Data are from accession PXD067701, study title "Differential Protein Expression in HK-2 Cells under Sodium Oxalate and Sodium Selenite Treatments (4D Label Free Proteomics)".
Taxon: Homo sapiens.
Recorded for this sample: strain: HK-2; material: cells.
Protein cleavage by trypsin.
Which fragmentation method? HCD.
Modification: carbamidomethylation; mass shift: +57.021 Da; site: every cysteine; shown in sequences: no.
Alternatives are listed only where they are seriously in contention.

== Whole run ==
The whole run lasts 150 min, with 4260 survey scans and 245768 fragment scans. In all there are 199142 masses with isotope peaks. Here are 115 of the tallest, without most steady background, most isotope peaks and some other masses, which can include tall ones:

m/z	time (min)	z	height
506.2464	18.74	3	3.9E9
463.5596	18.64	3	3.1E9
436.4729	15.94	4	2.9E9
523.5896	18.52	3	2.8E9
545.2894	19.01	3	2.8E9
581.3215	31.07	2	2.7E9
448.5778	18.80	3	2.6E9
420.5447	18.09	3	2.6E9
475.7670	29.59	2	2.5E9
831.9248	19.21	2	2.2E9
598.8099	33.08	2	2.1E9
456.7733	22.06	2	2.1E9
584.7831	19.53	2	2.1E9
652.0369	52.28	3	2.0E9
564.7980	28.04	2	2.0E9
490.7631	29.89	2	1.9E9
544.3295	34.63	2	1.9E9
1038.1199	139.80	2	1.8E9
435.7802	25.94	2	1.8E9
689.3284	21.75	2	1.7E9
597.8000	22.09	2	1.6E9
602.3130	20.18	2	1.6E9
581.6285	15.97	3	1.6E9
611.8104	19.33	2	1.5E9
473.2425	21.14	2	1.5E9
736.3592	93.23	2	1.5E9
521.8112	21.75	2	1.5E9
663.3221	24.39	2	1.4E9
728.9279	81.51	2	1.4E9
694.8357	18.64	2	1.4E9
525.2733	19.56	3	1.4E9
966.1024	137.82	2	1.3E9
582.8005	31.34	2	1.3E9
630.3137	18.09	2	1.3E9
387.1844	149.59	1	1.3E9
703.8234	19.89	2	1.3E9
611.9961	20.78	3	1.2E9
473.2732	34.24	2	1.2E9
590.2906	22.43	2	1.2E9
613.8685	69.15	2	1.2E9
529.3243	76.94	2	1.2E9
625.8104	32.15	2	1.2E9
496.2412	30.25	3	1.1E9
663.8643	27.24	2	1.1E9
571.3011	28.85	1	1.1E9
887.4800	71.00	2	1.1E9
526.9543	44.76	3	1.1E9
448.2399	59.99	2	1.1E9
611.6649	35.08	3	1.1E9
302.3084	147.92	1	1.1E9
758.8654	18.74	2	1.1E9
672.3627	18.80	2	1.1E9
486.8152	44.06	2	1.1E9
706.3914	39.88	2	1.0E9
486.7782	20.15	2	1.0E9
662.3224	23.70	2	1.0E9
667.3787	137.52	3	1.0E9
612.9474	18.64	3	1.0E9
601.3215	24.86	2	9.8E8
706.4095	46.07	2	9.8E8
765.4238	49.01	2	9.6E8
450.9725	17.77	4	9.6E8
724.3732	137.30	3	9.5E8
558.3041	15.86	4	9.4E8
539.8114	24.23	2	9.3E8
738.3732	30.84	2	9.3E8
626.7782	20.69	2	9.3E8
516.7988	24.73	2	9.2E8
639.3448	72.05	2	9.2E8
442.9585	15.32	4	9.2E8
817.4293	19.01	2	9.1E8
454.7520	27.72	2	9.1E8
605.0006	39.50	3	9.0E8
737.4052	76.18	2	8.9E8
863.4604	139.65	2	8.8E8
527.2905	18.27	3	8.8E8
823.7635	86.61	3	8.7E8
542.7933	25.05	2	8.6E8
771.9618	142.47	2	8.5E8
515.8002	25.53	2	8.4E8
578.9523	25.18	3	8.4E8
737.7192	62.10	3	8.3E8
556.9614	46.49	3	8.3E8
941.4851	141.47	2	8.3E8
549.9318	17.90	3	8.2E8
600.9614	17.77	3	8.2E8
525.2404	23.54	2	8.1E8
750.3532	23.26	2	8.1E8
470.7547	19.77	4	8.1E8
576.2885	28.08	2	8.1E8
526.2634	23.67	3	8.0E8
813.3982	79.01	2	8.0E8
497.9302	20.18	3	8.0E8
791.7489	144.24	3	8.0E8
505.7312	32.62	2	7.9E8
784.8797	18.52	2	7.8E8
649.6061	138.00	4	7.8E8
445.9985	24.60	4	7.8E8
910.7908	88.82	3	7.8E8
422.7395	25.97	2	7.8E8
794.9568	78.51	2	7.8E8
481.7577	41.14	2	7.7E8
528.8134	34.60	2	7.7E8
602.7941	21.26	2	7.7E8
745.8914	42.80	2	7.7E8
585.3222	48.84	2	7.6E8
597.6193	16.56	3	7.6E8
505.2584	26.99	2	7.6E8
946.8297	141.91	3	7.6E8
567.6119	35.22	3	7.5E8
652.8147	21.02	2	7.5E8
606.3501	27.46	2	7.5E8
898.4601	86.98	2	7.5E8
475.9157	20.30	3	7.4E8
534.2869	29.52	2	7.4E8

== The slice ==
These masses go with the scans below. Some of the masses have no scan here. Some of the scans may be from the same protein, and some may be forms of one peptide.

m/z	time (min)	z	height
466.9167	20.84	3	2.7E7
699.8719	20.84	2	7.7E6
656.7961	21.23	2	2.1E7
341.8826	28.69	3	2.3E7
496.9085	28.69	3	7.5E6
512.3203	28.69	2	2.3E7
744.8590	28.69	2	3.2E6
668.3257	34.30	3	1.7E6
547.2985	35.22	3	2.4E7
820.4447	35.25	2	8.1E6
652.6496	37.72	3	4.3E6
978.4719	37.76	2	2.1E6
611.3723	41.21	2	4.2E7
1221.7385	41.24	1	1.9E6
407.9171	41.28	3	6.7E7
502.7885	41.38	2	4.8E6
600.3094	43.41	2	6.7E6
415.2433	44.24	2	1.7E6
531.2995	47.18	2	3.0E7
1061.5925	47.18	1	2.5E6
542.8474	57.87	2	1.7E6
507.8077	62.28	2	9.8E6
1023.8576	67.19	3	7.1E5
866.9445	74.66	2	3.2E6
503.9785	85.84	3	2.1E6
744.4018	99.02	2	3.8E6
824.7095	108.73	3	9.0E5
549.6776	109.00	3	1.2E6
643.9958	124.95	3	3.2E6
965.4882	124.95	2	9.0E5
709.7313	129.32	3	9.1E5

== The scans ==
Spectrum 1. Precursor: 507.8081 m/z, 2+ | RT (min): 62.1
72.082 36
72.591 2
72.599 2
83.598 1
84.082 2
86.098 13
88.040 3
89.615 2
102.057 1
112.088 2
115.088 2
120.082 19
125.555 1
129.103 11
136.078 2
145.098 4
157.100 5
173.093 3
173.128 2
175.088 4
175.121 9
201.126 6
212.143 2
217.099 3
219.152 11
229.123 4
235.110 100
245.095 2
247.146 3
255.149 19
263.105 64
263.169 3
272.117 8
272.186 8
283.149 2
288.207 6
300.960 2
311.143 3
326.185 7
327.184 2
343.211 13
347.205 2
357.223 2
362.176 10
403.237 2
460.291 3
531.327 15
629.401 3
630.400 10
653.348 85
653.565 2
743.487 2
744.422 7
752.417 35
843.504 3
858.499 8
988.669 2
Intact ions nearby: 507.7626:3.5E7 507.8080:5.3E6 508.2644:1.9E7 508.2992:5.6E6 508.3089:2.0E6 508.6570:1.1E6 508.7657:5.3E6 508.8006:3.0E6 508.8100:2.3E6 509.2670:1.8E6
Proposed peptide: GVDLVALATR - 90%
Peak annotations: y1 (175.121), y3 (347.205), y4 (460.291), y5 (531.327), y6 (630.400), y7 (743.487), y8 (858.499), b2 (157.100), a2 (129.103), immonium V (72.082), immonium L/I (86.098), immonium D (88.040), immonium R-NH3 (112.088)

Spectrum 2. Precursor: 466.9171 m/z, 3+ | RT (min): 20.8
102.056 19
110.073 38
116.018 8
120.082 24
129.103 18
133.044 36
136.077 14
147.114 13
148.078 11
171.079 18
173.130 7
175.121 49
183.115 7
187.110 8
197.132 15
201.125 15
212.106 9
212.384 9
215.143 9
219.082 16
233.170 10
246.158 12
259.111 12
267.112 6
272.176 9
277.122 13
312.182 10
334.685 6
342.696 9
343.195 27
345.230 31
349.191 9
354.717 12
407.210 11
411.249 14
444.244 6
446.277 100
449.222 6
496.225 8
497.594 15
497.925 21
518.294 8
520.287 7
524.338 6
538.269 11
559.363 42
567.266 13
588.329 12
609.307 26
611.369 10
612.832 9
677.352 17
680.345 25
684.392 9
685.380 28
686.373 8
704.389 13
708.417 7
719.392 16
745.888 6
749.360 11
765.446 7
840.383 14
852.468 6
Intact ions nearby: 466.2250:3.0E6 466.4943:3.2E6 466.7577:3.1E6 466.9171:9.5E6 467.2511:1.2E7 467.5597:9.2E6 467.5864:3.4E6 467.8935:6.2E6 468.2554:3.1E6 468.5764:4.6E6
Proposed peptide: ISHEAAACITGLR - 99%
Peak annotations: y1 (175.121), y3 (345.230), y4 (446.277), y5 (559.363), y6 (719.392), b2 (201.125), b5 (538.269), b6 (609.307), b7 (680.345), b8 (840.383), b2-H2O (183.115), b4-H2O (449.222), a2 (173.130), immonium E (102.056), immonium H (110.073), immonium C(cam) (133.044)

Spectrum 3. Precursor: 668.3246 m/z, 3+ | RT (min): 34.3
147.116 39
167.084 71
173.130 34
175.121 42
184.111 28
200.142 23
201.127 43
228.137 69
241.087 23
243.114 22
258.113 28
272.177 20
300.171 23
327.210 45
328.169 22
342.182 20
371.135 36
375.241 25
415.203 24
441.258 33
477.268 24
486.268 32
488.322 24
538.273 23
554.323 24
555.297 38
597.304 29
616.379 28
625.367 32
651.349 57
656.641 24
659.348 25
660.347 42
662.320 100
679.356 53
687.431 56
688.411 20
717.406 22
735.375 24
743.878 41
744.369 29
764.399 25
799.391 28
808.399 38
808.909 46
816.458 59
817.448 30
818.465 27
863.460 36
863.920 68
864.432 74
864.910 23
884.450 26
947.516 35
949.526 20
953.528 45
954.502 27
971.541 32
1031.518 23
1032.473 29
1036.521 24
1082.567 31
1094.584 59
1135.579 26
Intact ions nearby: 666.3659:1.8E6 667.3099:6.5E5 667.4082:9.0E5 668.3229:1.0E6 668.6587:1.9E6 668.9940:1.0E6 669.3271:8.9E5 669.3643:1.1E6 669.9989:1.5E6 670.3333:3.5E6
Proposed peptide: QMQEEFQEHEAQLLSR - 99%
Peak annotations: y1 (175.121), y3 (375.241), y4 (488.322), y5 (616.379), y6 (687.431), y7 (816.458), y8 (953.528), y8^2 (477.268), y9 (1082.567), y11^2 (679.356), y12^2 (743.878), y13^2 (808.399), y10-NH3^2 (597.304), y12-NH3^2 (735.375), y13-H2O^2 (799.391), y14-NH3^2 (863.920), precursor-H2O^3 (662.320)

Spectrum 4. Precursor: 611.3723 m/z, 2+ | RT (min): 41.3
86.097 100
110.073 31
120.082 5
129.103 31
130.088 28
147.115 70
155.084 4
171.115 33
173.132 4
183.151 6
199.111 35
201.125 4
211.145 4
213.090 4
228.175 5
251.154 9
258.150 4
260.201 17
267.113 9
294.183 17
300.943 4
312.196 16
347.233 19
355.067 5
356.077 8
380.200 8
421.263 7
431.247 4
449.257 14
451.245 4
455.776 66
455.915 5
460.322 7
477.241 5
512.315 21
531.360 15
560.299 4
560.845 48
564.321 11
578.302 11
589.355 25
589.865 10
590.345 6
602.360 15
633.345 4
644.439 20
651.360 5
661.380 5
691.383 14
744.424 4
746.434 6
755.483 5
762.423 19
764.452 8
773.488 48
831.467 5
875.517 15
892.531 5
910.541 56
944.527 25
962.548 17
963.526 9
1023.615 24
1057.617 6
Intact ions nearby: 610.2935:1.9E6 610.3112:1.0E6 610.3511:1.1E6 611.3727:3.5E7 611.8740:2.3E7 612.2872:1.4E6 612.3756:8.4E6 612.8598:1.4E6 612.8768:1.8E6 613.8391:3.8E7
Proposed peptide: TPLHEIALSIK - 99%
Peak annotations: y1 (147.115), y2 (260.201), y3 (347.233), y4 (460.322), y5 (531.360), y6 (644.439), y7 (773.488), y8 (910.541), y8^2 (455.776), y9 (1023.615), y9^2 (512.315), y10^2 (560.845), b2 (199.111), b3 (312.196), b4 (449.257), b5 (578.302), b6 (691.383), b7 (762.423), b8 (875.517), b9 (962.548), y1-H2O (129.103), y1-NH3 (130.088), y7-H2O (755.483), y8-H2O (892.531), b3-H2O (294.183), b4-H2O (431.247), b5-H2O (560.299), b7-H2O (744.424), b9-H2O (944.527), b10-H2O (1057.617), a2 (171.115), a4 (421.263), precursor-H2O^2 (602.360), int(LS-CO) (173.132), int(PL-CO) (183.151), int(LS) (201.125), int(PL) (211.145), int(LH) (251.154), int(HE) (267.113), int(LHE) (380.200), int(PLHEIA) (661.380), immonium L/I (86.097), immonium H (110.073)

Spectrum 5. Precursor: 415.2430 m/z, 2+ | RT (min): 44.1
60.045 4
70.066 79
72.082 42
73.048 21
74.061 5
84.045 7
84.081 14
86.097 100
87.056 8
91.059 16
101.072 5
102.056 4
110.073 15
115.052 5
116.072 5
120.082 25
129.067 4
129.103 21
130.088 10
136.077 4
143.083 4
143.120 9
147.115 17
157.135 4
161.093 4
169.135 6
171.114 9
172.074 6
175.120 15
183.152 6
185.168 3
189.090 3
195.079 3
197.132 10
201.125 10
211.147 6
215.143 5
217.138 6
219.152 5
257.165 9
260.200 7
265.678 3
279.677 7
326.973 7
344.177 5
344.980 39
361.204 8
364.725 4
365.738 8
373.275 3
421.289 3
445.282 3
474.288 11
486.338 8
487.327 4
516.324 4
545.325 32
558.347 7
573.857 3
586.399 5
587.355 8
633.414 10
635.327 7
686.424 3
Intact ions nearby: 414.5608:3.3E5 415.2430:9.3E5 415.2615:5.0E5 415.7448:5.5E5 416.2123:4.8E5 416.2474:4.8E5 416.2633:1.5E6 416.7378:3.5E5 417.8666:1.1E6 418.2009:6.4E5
Proposed peptide: GGGLALWR - 85%
Peak annotations: y1 (175.120), y2 (361.204), y3 (474.288), y4 (545.325), b2 (115.052), b3 (172.074), y2-NH3 (344.177), a2 (87.056), immonium L/I (86.097)

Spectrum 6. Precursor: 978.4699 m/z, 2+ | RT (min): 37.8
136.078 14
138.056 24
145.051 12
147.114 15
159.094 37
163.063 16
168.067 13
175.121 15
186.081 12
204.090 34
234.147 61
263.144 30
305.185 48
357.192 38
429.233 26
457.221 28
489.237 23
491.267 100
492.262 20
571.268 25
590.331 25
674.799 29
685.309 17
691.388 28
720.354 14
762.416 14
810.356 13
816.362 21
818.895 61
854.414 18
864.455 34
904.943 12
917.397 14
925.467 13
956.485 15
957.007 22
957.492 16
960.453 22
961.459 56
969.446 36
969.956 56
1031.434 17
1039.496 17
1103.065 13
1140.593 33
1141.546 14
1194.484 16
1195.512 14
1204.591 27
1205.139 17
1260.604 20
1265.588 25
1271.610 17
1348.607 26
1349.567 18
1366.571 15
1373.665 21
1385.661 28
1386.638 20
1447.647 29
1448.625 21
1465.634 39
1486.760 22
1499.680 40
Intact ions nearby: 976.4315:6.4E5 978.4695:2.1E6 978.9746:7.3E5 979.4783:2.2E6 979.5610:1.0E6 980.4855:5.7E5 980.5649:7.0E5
Proposed peptide: FTAHNNMTNYATVWASK - 99%
Peak annotations: y1 (147.114), y2 (234.147), y3 (305.185), y4 (491.267), y5 (590.331), y6 (691.388), y7 (762.416), y8 (925.467), y10 (1140.593), y11 (1271.610), y12 (1385.661), y13 (1499.680), y14^2 (818.895), y15^2 (854.414), y16^2 (904.943), b4 (457.221), b5 (571.268), b6 (685.309), b7 (816.362), b8 (917.397), b9 (1031.434), b10 (1194.484), b12 (1366.571), b13 (1465.634), y14-NH3^2 (810.356), b12-H2O (1348.607), b12-NH3 (1349.567), b12-H2O^2 (674.799), b13-H2O (1447.647), b13-NH3 (1448.625), precursor-H2O^2 (969.446), precursor-NH3^2 (969.956), int(VWA) (357.192), immonium Y (136.078), immonium W (159.094)

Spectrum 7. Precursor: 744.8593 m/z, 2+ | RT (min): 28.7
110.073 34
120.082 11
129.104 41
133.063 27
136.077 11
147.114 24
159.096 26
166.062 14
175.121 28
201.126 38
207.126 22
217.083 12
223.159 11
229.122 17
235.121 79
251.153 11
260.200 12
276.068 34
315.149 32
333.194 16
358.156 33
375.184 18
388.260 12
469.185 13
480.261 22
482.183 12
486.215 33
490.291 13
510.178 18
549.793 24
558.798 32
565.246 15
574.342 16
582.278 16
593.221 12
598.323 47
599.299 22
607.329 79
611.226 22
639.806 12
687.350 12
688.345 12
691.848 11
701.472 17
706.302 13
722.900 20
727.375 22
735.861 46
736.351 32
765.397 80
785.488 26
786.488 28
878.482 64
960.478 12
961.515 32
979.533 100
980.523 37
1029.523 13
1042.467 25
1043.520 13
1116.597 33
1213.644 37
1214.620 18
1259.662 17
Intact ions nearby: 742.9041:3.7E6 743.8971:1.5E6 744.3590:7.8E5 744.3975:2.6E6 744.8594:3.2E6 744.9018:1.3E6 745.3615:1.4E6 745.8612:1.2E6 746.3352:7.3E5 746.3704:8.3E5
Proposed peptide: DCPHTIGVEFGTR - 99%
Peak annotations: y1 (175.121), y3 (333.194), y4 (480.261), y7 (765.397), y8 (878.482), y9 (979.533), y10 (1116.597), y10^2 (558.798), y11 (1213.644), y11^2 (607.329), y12^2 (687.350), b2 (276.068), b4 (510.178), b5 (611.226), y9-H2O (961.515), y10-H2O^2 (549.793), y11-H2O^2 (598.323), b5-H2O (593.221), b6-H2O (706.302), a4 (482.183), precursor-NH3^2 (736.351), int(VE-CO) (201.126), int(PH-CO) (207.126), int(VE) (229.122), int(PH) (235.121), immonium H (110.073), immonium F (120.082)

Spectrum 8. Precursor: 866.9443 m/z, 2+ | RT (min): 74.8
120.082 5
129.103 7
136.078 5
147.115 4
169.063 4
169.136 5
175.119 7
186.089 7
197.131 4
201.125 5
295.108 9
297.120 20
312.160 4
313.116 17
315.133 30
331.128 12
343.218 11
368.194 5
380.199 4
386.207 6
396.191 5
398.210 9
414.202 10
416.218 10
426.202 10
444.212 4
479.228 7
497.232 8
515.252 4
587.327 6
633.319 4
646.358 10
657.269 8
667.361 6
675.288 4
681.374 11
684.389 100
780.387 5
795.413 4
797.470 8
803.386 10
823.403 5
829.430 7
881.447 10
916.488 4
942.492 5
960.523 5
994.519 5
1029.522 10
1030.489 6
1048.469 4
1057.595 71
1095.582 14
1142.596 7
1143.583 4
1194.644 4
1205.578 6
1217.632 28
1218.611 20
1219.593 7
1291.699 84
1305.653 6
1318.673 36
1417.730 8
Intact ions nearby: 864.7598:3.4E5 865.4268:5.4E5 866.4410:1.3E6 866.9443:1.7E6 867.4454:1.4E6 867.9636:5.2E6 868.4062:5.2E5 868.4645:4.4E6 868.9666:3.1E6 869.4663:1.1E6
Proposed peptide: AGDALYLSFNPPQPSR - 85%
Peak annotations: y1 (175.119), y6 (681.374), y7 (795.413), y8 (942.492), y9 (1029.522), y9^2 (515.252), y10 (1142.596), y11 (1305.653), b4 (315.133), b4-H2O (297.120), immonium F (120.082), immonium Y (136.078)

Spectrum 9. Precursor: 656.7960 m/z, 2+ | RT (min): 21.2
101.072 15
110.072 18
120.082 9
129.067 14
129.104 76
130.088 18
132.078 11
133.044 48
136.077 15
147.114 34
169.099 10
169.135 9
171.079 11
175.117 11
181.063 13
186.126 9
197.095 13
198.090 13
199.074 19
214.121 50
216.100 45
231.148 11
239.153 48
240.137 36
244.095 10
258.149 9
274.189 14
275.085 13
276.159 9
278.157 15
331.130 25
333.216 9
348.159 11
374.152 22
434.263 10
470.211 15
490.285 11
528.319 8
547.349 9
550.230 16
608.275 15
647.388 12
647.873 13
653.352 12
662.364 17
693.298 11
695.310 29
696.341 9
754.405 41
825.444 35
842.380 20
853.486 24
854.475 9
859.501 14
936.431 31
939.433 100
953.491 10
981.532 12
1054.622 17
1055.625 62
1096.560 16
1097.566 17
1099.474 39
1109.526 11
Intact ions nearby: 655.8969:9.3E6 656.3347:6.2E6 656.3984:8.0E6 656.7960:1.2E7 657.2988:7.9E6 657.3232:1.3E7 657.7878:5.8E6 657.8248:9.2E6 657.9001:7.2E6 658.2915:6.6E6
Proposed peptide: VNCPFSSQDMK - 99%
Peak annotations: y1 (147.114), y2 (278.157), y5 (608.275), y6 (695.310), y6^2 (348.159), y7 (842.380), y8 (939.433), y9 (1099.474), y9^2 (550.230), b2 (214.121), b3 (374.152), y1-H2O (129.104), y1-NH3 (130.088), b2-NH3 (197.095), a2 (186.126), int(SQD) (331.130), immonium Q (101.072), immonium F (120.082), immonium C(cam) (133.044)

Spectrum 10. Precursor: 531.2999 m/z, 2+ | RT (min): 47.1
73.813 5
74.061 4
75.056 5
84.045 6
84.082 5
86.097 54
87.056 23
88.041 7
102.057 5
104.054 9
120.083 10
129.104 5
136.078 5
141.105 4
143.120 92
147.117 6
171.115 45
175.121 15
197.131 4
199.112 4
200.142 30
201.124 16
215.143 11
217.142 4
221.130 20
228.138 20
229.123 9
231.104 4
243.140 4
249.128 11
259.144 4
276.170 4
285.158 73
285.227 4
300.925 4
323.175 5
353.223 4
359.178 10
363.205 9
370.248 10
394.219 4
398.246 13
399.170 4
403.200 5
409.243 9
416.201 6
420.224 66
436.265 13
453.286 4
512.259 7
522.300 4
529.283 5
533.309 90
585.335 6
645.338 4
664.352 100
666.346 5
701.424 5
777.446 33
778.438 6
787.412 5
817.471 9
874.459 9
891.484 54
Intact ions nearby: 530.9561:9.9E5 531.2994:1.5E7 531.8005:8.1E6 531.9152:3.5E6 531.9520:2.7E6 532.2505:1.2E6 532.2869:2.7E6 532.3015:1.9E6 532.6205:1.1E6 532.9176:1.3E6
Proposed peptide: GINLMIGSTR - 99%
Peak annotations: y1 (175.121), y2 (276.170), y3 (363.205), y4 (420.224), y5 (533.309), y6 (664.352), y7 (777.446), y8 (891.484), b2 (171.115), b3 (285.158), b4 (398.246), b5 (529.283), y2-NH3 (259.144), y4-NH3 (403.200), y8-NH3 (874.459), b5-NH3 (512.259), a2 (143.120), a4 (370.248), precursor-H2O^2 (522.300), int(IN-CO) (200.142), int(IN) (228.138), int(NLM) (359.178), immonium T (74.061), immonium L/I (86.097), immonium N (87.056), immonium M (104.054)

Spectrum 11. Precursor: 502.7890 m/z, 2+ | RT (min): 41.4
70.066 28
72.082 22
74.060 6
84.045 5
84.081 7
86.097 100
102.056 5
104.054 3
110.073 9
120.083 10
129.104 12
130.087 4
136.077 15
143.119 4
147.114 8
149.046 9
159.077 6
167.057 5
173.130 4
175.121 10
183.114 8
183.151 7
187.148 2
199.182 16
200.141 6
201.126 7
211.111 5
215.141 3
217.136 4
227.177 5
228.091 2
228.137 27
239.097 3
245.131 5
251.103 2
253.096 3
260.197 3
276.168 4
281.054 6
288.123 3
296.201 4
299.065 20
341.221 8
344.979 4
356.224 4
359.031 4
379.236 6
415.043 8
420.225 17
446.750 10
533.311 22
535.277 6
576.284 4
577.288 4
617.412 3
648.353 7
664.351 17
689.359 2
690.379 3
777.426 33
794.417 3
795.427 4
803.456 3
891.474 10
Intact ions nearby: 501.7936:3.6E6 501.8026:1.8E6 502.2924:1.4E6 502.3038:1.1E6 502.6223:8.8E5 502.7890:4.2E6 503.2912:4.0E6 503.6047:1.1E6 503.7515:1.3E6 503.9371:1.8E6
Against scan 10, this peptide measures about 57.02 Da lighter. Recurring here: scan 10's y1, y2, y4, y5, y6 and y8. Moved by the same mass: scan 10's b3 to 228.137 (b2 here), b4 to 341.221 (b3 here).
Proposed peptide: INLMIGSTR - 99%
Peak annotations: y1 (175.121), y2 (276.168), y4 (420.225), y5 (533.311), y6 (664.351), y7 (777.426), y8 (891.474), b2 (228.137), b3 (341.221), b2-NH3 (211.111), a2 (200.141), immonium T (74.060), immonium L/I (86.097), immonium M (104.054)

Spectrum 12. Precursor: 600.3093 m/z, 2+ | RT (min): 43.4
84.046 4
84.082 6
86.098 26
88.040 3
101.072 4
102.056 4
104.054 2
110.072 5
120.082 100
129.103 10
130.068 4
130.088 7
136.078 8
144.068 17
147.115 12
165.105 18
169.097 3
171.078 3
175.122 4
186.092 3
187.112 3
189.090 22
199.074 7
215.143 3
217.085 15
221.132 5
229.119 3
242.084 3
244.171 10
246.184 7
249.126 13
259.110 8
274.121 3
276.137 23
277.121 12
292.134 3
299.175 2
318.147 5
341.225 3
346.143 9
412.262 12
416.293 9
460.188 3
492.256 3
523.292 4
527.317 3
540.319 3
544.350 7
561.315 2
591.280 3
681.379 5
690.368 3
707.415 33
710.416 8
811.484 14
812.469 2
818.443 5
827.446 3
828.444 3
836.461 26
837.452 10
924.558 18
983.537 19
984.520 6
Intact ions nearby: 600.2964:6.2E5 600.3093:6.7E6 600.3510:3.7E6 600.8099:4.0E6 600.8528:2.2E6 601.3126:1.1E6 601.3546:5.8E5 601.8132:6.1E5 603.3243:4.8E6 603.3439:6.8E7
Proposed peptide: DTFEYQGLVK - 99%
Peak annotations: y1 (147.115), y2 (246.184), y4 (416.293), y5 (544.350), y6 (707.415), y7 (836.461), y8 (983.537), b2 (217.085), y1-H2O (129.103), y1-NH3 (130.088), y5-NH3 (527.317), y7-H2O (818.443), b2-H2O (199.074), b3-H2O (346.143), a1 (88.040), a2 (189.090), int(TF-CO) (221.132), int(TF) (249.126), int(FE-H2O) (259.110), int(FE) (277.121), int(YQ) (292.134), int(QGL) (299.175), immonium E-H2O (84.046), immonium K-NH3 (84.082), immonium L/I (86.098), immonium Q (101.072), immonium E (102.056), immonium F (120.082), immonium Y (136.078)

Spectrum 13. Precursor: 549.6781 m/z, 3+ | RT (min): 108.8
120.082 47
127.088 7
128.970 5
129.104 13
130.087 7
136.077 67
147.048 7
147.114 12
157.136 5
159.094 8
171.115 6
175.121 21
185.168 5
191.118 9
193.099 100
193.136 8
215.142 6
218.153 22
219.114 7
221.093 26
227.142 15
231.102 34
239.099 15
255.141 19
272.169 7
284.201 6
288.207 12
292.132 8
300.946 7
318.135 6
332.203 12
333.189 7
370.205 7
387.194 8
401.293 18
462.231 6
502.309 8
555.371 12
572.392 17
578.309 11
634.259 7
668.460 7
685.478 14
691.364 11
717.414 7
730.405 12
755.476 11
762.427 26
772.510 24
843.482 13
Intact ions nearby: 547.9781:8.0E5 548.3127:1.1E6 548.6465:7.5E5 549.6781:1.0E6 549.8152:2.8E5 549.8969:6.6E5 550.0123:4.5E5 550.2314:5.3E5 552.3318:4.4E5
Compared with scan 4, this peptide measures about 425.28 Da heavier. Recurring here: that scan's b5 and b7. Shifted by that mass: that scan's y1 to 572.392 (y4 here), y2 to 685.478 (y5 here), y3 to 772.510 (y6 here).
Proposed peptide: TPLHEIALSIK[+43.0058]LLR - 90%
Peak annotations: y1 (175.121), y2 (288.207), y3 (401.293), y4 (572.392), y5 (685.478), y6 (772.510), b5 (578.309), b7 (762.427), y4-NH3 (555.371), y5-NH3 (668.460), y6-NH3 (755.476), a2 (171.115), a3 (284.201)

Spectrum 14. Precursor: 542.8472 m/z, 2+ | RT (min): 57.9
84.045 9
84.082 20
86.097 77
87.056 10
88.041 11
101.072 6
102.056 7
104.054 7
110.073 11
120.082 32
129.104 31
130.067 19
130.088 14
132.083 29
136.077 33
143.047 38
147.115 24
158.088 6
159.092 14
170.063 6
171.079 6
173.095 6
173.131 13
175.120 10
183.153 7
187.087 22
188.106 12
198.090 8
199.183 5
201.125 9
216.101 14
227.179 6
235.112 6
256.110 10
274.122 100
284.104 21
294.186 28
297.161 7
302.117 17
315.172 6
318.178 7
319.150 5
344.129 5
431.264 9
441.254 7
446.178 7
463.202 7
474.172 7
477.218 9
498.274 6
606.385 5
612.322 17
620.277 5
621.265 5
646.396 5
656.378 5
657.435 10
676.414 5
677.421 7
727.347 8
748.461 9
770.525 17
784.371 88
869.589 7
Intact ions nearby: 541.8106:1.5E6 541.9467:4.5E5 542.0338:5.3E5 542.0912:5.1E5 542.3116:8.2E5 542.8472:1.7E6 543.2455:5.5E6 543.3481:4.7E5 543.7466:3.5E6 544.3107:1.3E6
Proposed peptide: NTVIILIGNK - 99%
Peak annotations: y1 (147.115), y3 (318.178), y4 (431.264), y6 (657.435), y7 (770.525), y8 (869.589), b2 (216.101), b3 (315.172), y1-H2O (129.104), y1-NH3 (130.088), b2-H2O (198.090), b3-H2O (297.161), a1 (87.056), a2 (188.106), immonium K-NH3 (84.082), immonium L/I (86.097)

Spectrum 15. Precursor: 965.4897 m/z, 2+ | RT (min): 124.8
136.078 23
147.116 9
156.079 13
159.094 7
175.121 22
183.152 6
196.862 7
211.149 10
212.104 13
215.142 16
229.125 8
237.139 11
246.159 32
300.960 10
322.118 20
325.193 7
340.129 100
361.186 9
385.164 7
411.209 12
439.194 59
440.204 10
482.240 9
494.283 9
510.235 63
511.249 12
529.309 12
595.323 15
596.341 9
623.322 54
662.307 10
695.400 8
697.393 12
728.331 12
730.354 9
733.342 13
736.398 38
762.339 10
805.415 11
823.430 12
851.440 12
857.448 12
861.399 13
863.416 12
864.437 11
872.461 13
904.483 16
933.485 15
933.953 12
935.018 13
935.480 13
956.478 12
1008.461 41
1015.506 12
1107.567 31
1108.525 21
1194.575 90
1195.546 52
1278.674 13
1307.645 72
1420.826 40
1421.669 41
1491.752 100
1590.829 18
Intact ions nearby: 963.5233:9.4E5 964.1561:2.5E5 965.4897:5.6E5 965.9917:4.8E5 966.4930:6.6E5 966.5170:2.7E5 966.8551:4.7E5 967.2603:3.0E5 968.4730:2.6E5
Proposed peptide: SDHVALLSVFQAWDDAR - 99%
Peak annotations: y1 (175.121), y2 (246.159), y3 (361.186), y5 (662.307), y6 (733.342), y7 (861.399), y8 (1008.461), y10 (1194.575), y11 (1307.645), y13 (1491.752), y14 (1590.829), y15^2 (864.437), b3 (340.129), b4 (439.194), b5 (510.235), b6 (623.322), b7 (736.398), b8 (823.430), b3-H2O (322.118), b8-H2O (805.415), b9-H2O (904.483), a5 (482.240), a6 (595.323), precursor-H2O^2 (956.478), immonium W (159.094)

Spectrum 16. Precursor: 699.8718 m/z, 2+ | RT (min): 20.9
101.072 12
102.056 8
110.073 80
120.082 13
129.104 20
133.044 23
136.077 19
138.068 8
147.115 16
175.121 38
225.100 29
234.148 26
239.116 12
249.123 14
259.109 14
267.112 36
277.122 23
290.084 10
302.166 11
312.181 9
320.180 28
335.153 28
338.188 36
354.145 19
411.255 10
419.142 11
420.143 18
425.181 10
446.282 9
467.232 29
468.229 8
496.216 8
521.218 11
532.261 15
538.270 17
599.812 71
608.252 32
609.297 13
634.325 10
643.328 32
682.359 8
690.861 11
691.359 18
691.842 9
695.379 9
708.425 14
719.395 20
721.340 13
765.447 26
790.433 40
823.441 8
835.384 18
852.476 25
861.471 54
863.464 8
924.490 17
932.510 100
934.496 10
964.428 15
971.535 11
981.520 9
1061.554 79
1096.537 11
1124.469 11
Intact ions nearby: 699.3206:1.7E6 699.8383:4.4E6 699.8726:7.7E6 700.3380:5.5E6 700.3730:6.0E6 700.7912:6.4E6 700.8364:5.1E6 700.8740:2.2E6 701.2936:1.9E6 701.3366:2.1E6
The same neutral mass as scan 2, at another charge and at about the same time. Shared peaks include scan 2's b5, y1, y4 and y6.
Proposed peptide: ISHEAAACITGLR - 99%
Peak annotations: y1 (175.121), y4 (446.282), y6 (719.395), y7 (790.433), y8 (861.471), y9 (932.510), y10 (1061.554), y11^2 (599.812), y12^2 (643.328), b3 (338.188), b4 (467.232), b5 (538.270), y12-H2O^2 (634.325), b3-H2O (320.180), b9-H2O^2 (468.229), precursor-H2O^2 (690.861), precursor-NH3^2 (691.359), int(SH) (225.100), int(HE-CO) (239.116), int(HE) (267.112), int(SHE) (354.145), int(SHEA) (425.181), immonium E (102.056), immonium H (110.073), immonium C(cam) (133.044)

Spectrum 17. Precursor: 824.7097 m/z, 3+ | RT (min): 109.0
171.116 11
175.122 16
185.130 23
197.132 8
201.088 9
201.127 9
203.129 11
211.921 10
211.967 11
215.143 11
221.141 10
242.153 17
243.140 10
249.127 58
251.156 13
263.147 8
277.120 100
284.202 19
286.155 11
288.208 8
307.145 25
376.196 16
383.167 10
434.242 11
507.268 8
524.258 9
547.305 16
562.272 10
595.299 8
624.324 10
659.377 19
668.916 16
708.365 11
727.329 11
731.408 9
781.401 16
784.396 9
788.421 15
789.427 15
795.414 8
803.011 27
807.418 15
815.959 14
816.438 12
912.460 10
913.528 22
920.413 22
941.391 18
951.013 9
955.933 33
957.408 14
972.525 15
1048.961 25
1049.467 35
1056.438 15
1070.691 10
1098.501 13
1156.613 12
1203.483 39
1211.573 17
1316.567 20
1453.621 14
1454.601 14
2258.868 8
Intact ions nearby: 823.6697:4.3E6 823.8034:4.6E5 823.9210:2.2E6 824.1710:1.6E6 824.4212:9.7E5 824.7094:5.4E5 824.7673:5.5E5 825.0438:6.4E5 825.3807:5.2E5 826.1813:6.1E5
Proposed peptide: FEVWASADLHIFDCNCSICK - 90%
Peak annotations: y2 (307.145), y4 (507.268), y7 (941.391), y9 (1203.483), y10 (1316.567), y11 (1453.621), y15^2 (920.413), y16^2 (955.933), y17^2 (1048.961), y18^2 (1098.501), b2 (277.120), b3 (376.196), b4 (562.272), a2 (249.127), y17^2+i (1049.467)

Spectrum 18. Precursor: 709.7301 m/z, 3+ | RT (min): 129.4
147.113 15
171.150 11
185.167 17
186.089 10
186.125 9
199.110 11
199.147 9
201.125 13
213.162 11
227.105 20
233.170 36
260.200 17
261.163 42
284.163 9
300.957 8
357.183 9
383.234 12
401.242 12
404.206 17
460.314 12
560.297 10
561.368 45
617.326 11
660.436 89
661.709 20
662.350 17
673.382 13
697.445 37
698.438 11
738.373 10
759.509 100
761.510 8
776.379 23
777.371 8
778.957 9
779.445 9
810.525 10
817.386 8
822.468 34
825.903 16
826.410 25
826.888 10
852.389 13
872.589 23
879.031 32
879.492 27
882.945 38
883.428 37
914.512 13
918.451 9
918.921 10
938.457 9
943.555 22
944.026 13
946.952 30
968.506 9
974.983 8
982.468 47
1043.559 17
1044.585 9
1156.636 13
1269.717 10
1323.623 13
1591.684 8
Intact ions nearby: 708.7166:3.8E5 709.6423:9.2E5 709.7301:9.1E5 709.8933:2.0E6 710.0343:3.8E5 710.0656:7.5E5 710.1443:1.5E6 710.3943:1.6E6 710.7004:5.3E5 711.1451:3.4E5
Proposed peptide: unidentified

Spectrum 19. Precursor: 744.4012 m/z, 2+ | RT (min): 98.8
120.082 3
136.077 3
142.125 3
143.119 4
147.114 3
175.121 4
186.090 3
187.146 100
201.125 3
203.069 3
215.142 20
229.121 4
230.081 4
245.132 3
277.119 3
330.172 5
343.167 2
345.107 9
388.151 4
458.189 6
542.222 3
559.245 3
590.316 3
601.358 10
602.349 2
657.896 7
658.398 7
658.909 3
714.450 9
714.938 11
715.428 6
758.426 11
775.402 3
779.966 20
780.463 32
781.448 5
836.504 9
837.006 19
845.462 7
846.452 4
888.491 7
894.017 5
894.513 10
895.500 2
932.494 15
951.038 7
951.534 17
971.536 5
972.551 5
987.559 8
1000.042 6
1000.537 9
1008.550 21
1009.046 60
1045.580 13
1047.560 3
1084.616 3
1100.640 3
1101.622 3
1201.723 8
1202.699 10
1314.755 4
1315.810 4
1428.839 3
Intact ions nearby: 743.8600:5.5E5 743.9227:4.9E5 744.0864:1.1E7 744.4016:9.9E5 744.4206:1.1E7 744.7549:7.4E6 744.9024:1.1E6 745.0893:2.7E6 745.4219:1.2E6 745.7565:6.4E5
Proposed peptide: SDGQIVLVDDWIK - 80%
Peak annotations: y1 (147.114), y6 (775.402), y7 (888.491), y8 (987.559), y9 (1100.640), b2 (203.069), b4 (388.151)

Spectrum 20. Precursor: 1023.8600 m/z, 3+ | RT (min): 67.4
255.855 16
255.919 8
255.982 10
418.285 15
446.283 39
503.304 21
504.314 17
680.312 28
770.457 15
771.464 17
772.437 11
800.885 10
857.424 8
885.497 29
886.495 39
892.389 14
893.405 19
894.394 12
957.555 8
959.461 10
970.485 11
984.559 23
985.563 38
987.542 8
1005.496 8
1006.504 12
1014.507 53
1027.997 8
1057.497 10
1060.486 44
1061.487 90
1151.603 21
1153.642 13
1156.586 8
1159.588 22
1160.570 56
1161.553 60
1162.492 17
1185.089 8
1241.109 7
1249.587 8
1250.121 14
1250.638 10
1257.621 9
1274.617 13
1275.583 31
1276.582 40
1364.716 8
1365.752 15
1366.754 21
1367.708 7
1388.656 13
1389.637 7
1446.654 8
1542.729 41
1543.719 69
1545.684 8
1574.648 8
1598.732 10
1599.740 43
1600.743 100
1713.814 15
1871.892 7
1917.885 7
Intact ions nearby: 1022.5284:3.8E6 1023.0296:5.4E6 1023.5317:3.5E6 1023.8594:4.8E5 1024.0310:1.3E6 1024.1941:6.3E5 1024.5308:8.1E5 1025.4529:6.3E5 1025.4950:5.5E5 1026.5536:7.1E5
Proposed peptide: VGGASSLENTVDLHISNSHPLSLTSDQYK - 60%
Peak annotations: y10 (1151.603), y17^2 (970.485), y18^2 (1027.997), y21^2 (1185.089), y22^2 (1249.587), y22-NH3^2 (1241.109), b23-NH3^2 (1156.586), b25-H2O^2 (1250.121), b25-NH3^2 (1250.638)

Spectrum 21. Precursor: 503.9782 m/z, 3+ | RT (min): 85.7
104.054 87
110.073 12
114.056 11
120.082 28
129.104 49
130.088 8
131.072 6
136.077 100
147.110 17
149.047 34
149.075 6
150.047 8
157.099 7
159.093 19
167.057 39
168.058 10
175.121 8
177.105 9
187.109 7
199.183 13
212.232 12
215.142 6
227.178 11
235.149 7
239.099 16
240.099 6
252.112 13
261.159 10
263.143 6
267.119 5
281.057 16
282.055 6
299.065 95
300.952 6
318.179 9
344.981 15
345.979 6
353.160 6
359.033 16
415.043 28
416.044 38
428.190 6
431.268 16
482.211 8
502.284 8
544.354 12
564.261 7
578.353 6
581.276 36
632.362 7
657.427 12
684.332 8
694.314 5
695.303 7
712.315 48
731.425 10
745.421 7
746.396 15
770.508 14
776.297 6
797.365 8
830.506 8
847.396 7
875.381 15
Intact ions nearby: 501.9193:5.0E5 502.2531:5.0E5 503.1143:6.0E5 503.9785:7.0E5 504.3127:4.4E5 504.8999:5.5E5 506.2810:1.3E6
Compared with scan 14, the neutral mass is about 425.23 Da heavier. Recurring here: that scan's y1, y3, y4, y6 and y7.
Proposed peptide: LTNPNTVIILIGNK - 90%
Peak annotations: y1 (147.110), y2 (261.159), y3 (318.179), y4 (431.268), y5 (544.354), y6 (657.427), y7 (770.508), b2 (215.142), y1-H2O (129.104), y1-NH3 (130.088)

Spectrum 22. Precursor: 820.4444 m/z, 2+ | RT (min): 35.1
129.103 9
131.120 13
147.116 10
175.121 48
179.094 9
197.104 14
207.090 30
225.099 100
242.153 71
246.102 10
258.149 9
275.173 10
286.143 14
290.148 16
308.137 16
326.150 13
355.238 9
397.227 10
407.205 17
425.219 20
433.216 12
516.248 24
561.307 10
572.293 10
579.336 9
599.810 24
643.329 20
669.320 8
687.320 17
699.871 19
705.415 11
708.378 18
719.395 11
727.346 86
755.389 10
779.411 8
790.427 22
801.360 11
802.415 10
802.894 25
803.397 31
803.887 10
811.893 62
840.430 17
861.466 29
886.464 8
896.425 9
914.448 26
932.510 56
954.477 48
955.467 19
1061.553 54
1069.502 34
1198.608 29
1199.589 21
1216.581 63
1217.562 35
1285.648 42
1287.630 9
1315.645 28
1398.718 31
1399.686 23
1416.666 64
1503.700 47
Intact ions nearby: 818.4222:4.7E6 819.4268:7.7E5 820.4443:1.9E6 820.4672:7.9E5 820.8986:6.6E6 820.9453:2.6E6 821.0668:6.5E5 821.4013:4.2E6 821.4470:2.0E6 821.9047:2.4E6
Relative to scan 2, the neutral mass is about 241.14 Da heavier. Recurring here: scan 2's y1 and y6. Shifted by that mass: that scan's b5 to 779.411 (b7 here).
Proposed peptide: LQISHEAAACITGLR - 99%
Peak annotations: y1 (175.121), y6 (719.395), y7 (790.427), y8 (861.466), y9 (932.510), y10 (1061.553), y11 (1198.608), y11^2 (599.810), y12 (1285.648), y12^2 (643.329), y13 (1398.718), y13^2 (699.871), b2 (242.153), b3 (355.238), b5 (579.336), b6 (708.378), b7 (779.411), y14-NH3^2 (755.389)
Probable co-eluting peptide: HSTVFDNLPNPEDR, 2+, precursor 820.90. Ions: b2 (225.099), y2 (290.148), b3 (326.150), b4 (425.219), y4 (516.248), b5 (572.293), b6 (687.320), y6 (727.346), b7 (801.360), y7 (840.430), b8 (914.448), y8 (954.477), y9 (1069.502), y10 (1216.581), y11 (1315.645)

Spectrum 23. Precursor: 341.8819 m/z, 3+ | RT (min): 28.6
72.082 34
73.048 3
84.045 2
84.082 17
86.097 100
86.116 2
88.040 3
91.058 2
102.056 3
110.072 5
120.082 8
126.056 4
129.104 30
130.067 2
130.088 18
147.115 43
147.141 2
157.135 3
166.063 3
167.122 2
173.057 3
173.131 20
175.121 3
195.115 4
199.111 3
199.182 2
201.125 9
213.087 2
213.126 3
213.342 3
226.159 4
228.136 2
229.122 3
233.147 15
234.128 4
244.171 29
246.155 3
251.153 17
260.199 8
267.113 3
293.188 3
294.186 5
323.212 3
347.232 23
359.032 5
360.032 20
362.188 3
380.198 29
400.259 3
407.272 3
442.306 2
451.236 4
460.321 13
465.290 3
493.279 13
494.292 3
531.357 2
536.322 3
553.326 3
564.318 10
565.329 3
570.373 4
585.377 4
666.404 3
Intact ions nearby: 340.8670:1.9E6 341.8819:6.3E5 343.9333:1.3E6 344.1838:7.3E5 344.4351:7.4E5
Relative to scan 4, the neutral mass is about 198.11 Da lighter. Shared peaks include scan 4's y1, y2, y3, y4 and y5. Shifted by that mass: that scan's b4 to 251.153 (b2 here), b5 to 380.198 (b3 here), b6 to 493.279 (b4 here), b7 to 564.318 (b5 here).
Proposed peptide: LHEIALSIK - 99%
Peak annotations: y1 (147.115), y2 (260.199), y3 (347.232), y4 (460.321), y5 (531.357), b2 (251.153), b3 (380.198), b4 (493.279), b5 (564.318), y1-H2O (129.104), y1-NH3 (130.088), y4-H2O (442.306), b2-H2O (233.147), b3-H2O (362.188), a4 (465.290), a5 (536.322), int(LS-CO) (173.131), int(LS) (201.125), int(HE) (267.113), int(HEIA) (451.236), immonium E-H2O (84.045), immonium K-NH3 (84.082), immonium L/I (86.097), immonium E (102.056), immonium H (110.072)

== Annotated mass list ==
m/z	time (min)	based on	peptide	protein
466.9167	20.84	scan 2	ISHEAAACITGLR	DHX9
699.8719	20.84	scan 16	ISHEAAACITGLR	DHX9
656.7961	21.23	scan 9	VNCPFSSQDMK	DHX9
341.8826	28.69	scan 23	LHEIALSIK	DHX9
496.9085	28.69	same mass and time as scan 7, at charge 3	DCPHTIGVEFGTR	RAB14
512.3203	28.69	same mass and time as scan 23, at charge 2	LHEIALSIK	DHX9
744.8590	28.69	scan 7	DCPHTIGVEFGTR	RAB14
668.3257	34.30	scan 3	QMQEEFQEHEAQLLSR	MUL1
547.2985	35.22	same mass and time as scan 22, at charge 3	LQISHEAAACITGLR	DHX9
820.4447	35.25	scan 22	LQISHEAAACITGLR	DHX9
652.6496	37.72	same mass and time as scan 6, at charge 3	FTAHNNMTNYATVWASK	DHX9
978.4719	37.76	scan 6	FTAHNNMTNYATVWASK	DHX9
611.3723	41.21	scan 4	TPLHEIALSIK	DHX9
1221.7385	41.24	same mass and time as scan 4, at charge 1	TPLHEIALSIK	DHX9
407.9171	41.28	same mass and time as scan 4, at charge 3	TPLHEIALSIK	DHX9
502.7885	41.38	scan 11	INLMIGSTR	DHX9
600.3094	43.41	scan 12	DTFEYQGLVK	CENPV
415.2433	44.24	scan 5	GGGLALWR	IRF3
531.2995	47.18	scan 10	GINLMIGSTR	DHX9
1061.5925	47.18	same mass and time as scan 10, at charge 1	GINLMIGSTR	DHX9
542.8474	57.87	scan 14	NTVIILIGNK	RAB14
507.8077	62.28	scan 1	GVDLVALATR	CAD
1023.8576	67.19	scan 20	VGGASSLENTVDLHISNSHPLSLTSDQYK (uncertain)	IRF3, if the peptide is right
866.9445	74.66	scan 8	AGDALYLSFNPPQPSR	ARHGEF2
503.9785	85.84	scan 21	LTNPNTVIILIGNK	RAB14
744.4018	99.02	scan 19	SDGQIVLVDDWIK (uncertain)	DHX9, if the peptide is right
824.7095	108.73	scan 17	FEVWASADLHIFDCNCSICK	CENPV
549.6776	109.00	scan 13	TPLHEIALSIK[+43.0058]LLR	DHX9
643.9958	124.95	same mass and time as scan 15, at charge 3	SDHVALLSVFQAWDDAR	DHX9
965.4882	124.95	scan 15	SDHVALLSVFQAWDDAR	DHX9
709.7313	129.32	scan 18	not assigned	-

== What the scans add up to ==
- Scans 2, 4, 6, 9, 10, 11, 13, 15, 16, 22 and 23: 10 peptides of ATP-dependent RNA helicase A (DHX9, Q08211). These scans cover residues 739-755, 796-809, 913-929, 1027-1037, 1090-1104 and 1145-1154 of its 1270 residues. Scan 19 may belong here too.
- Scans 7, 14 and 21: 3 peptides of Ras-related protein Rab-14 (RAB14, P61106). These scans cover residues 39-51 and 112-125 of its 215 residues.
- Scans 12 and 17: 2 peptides of Centromere protein V (CENPV, Q7Z7K6). These scans cover residues 138-147 and 159-178 of its 275 residues.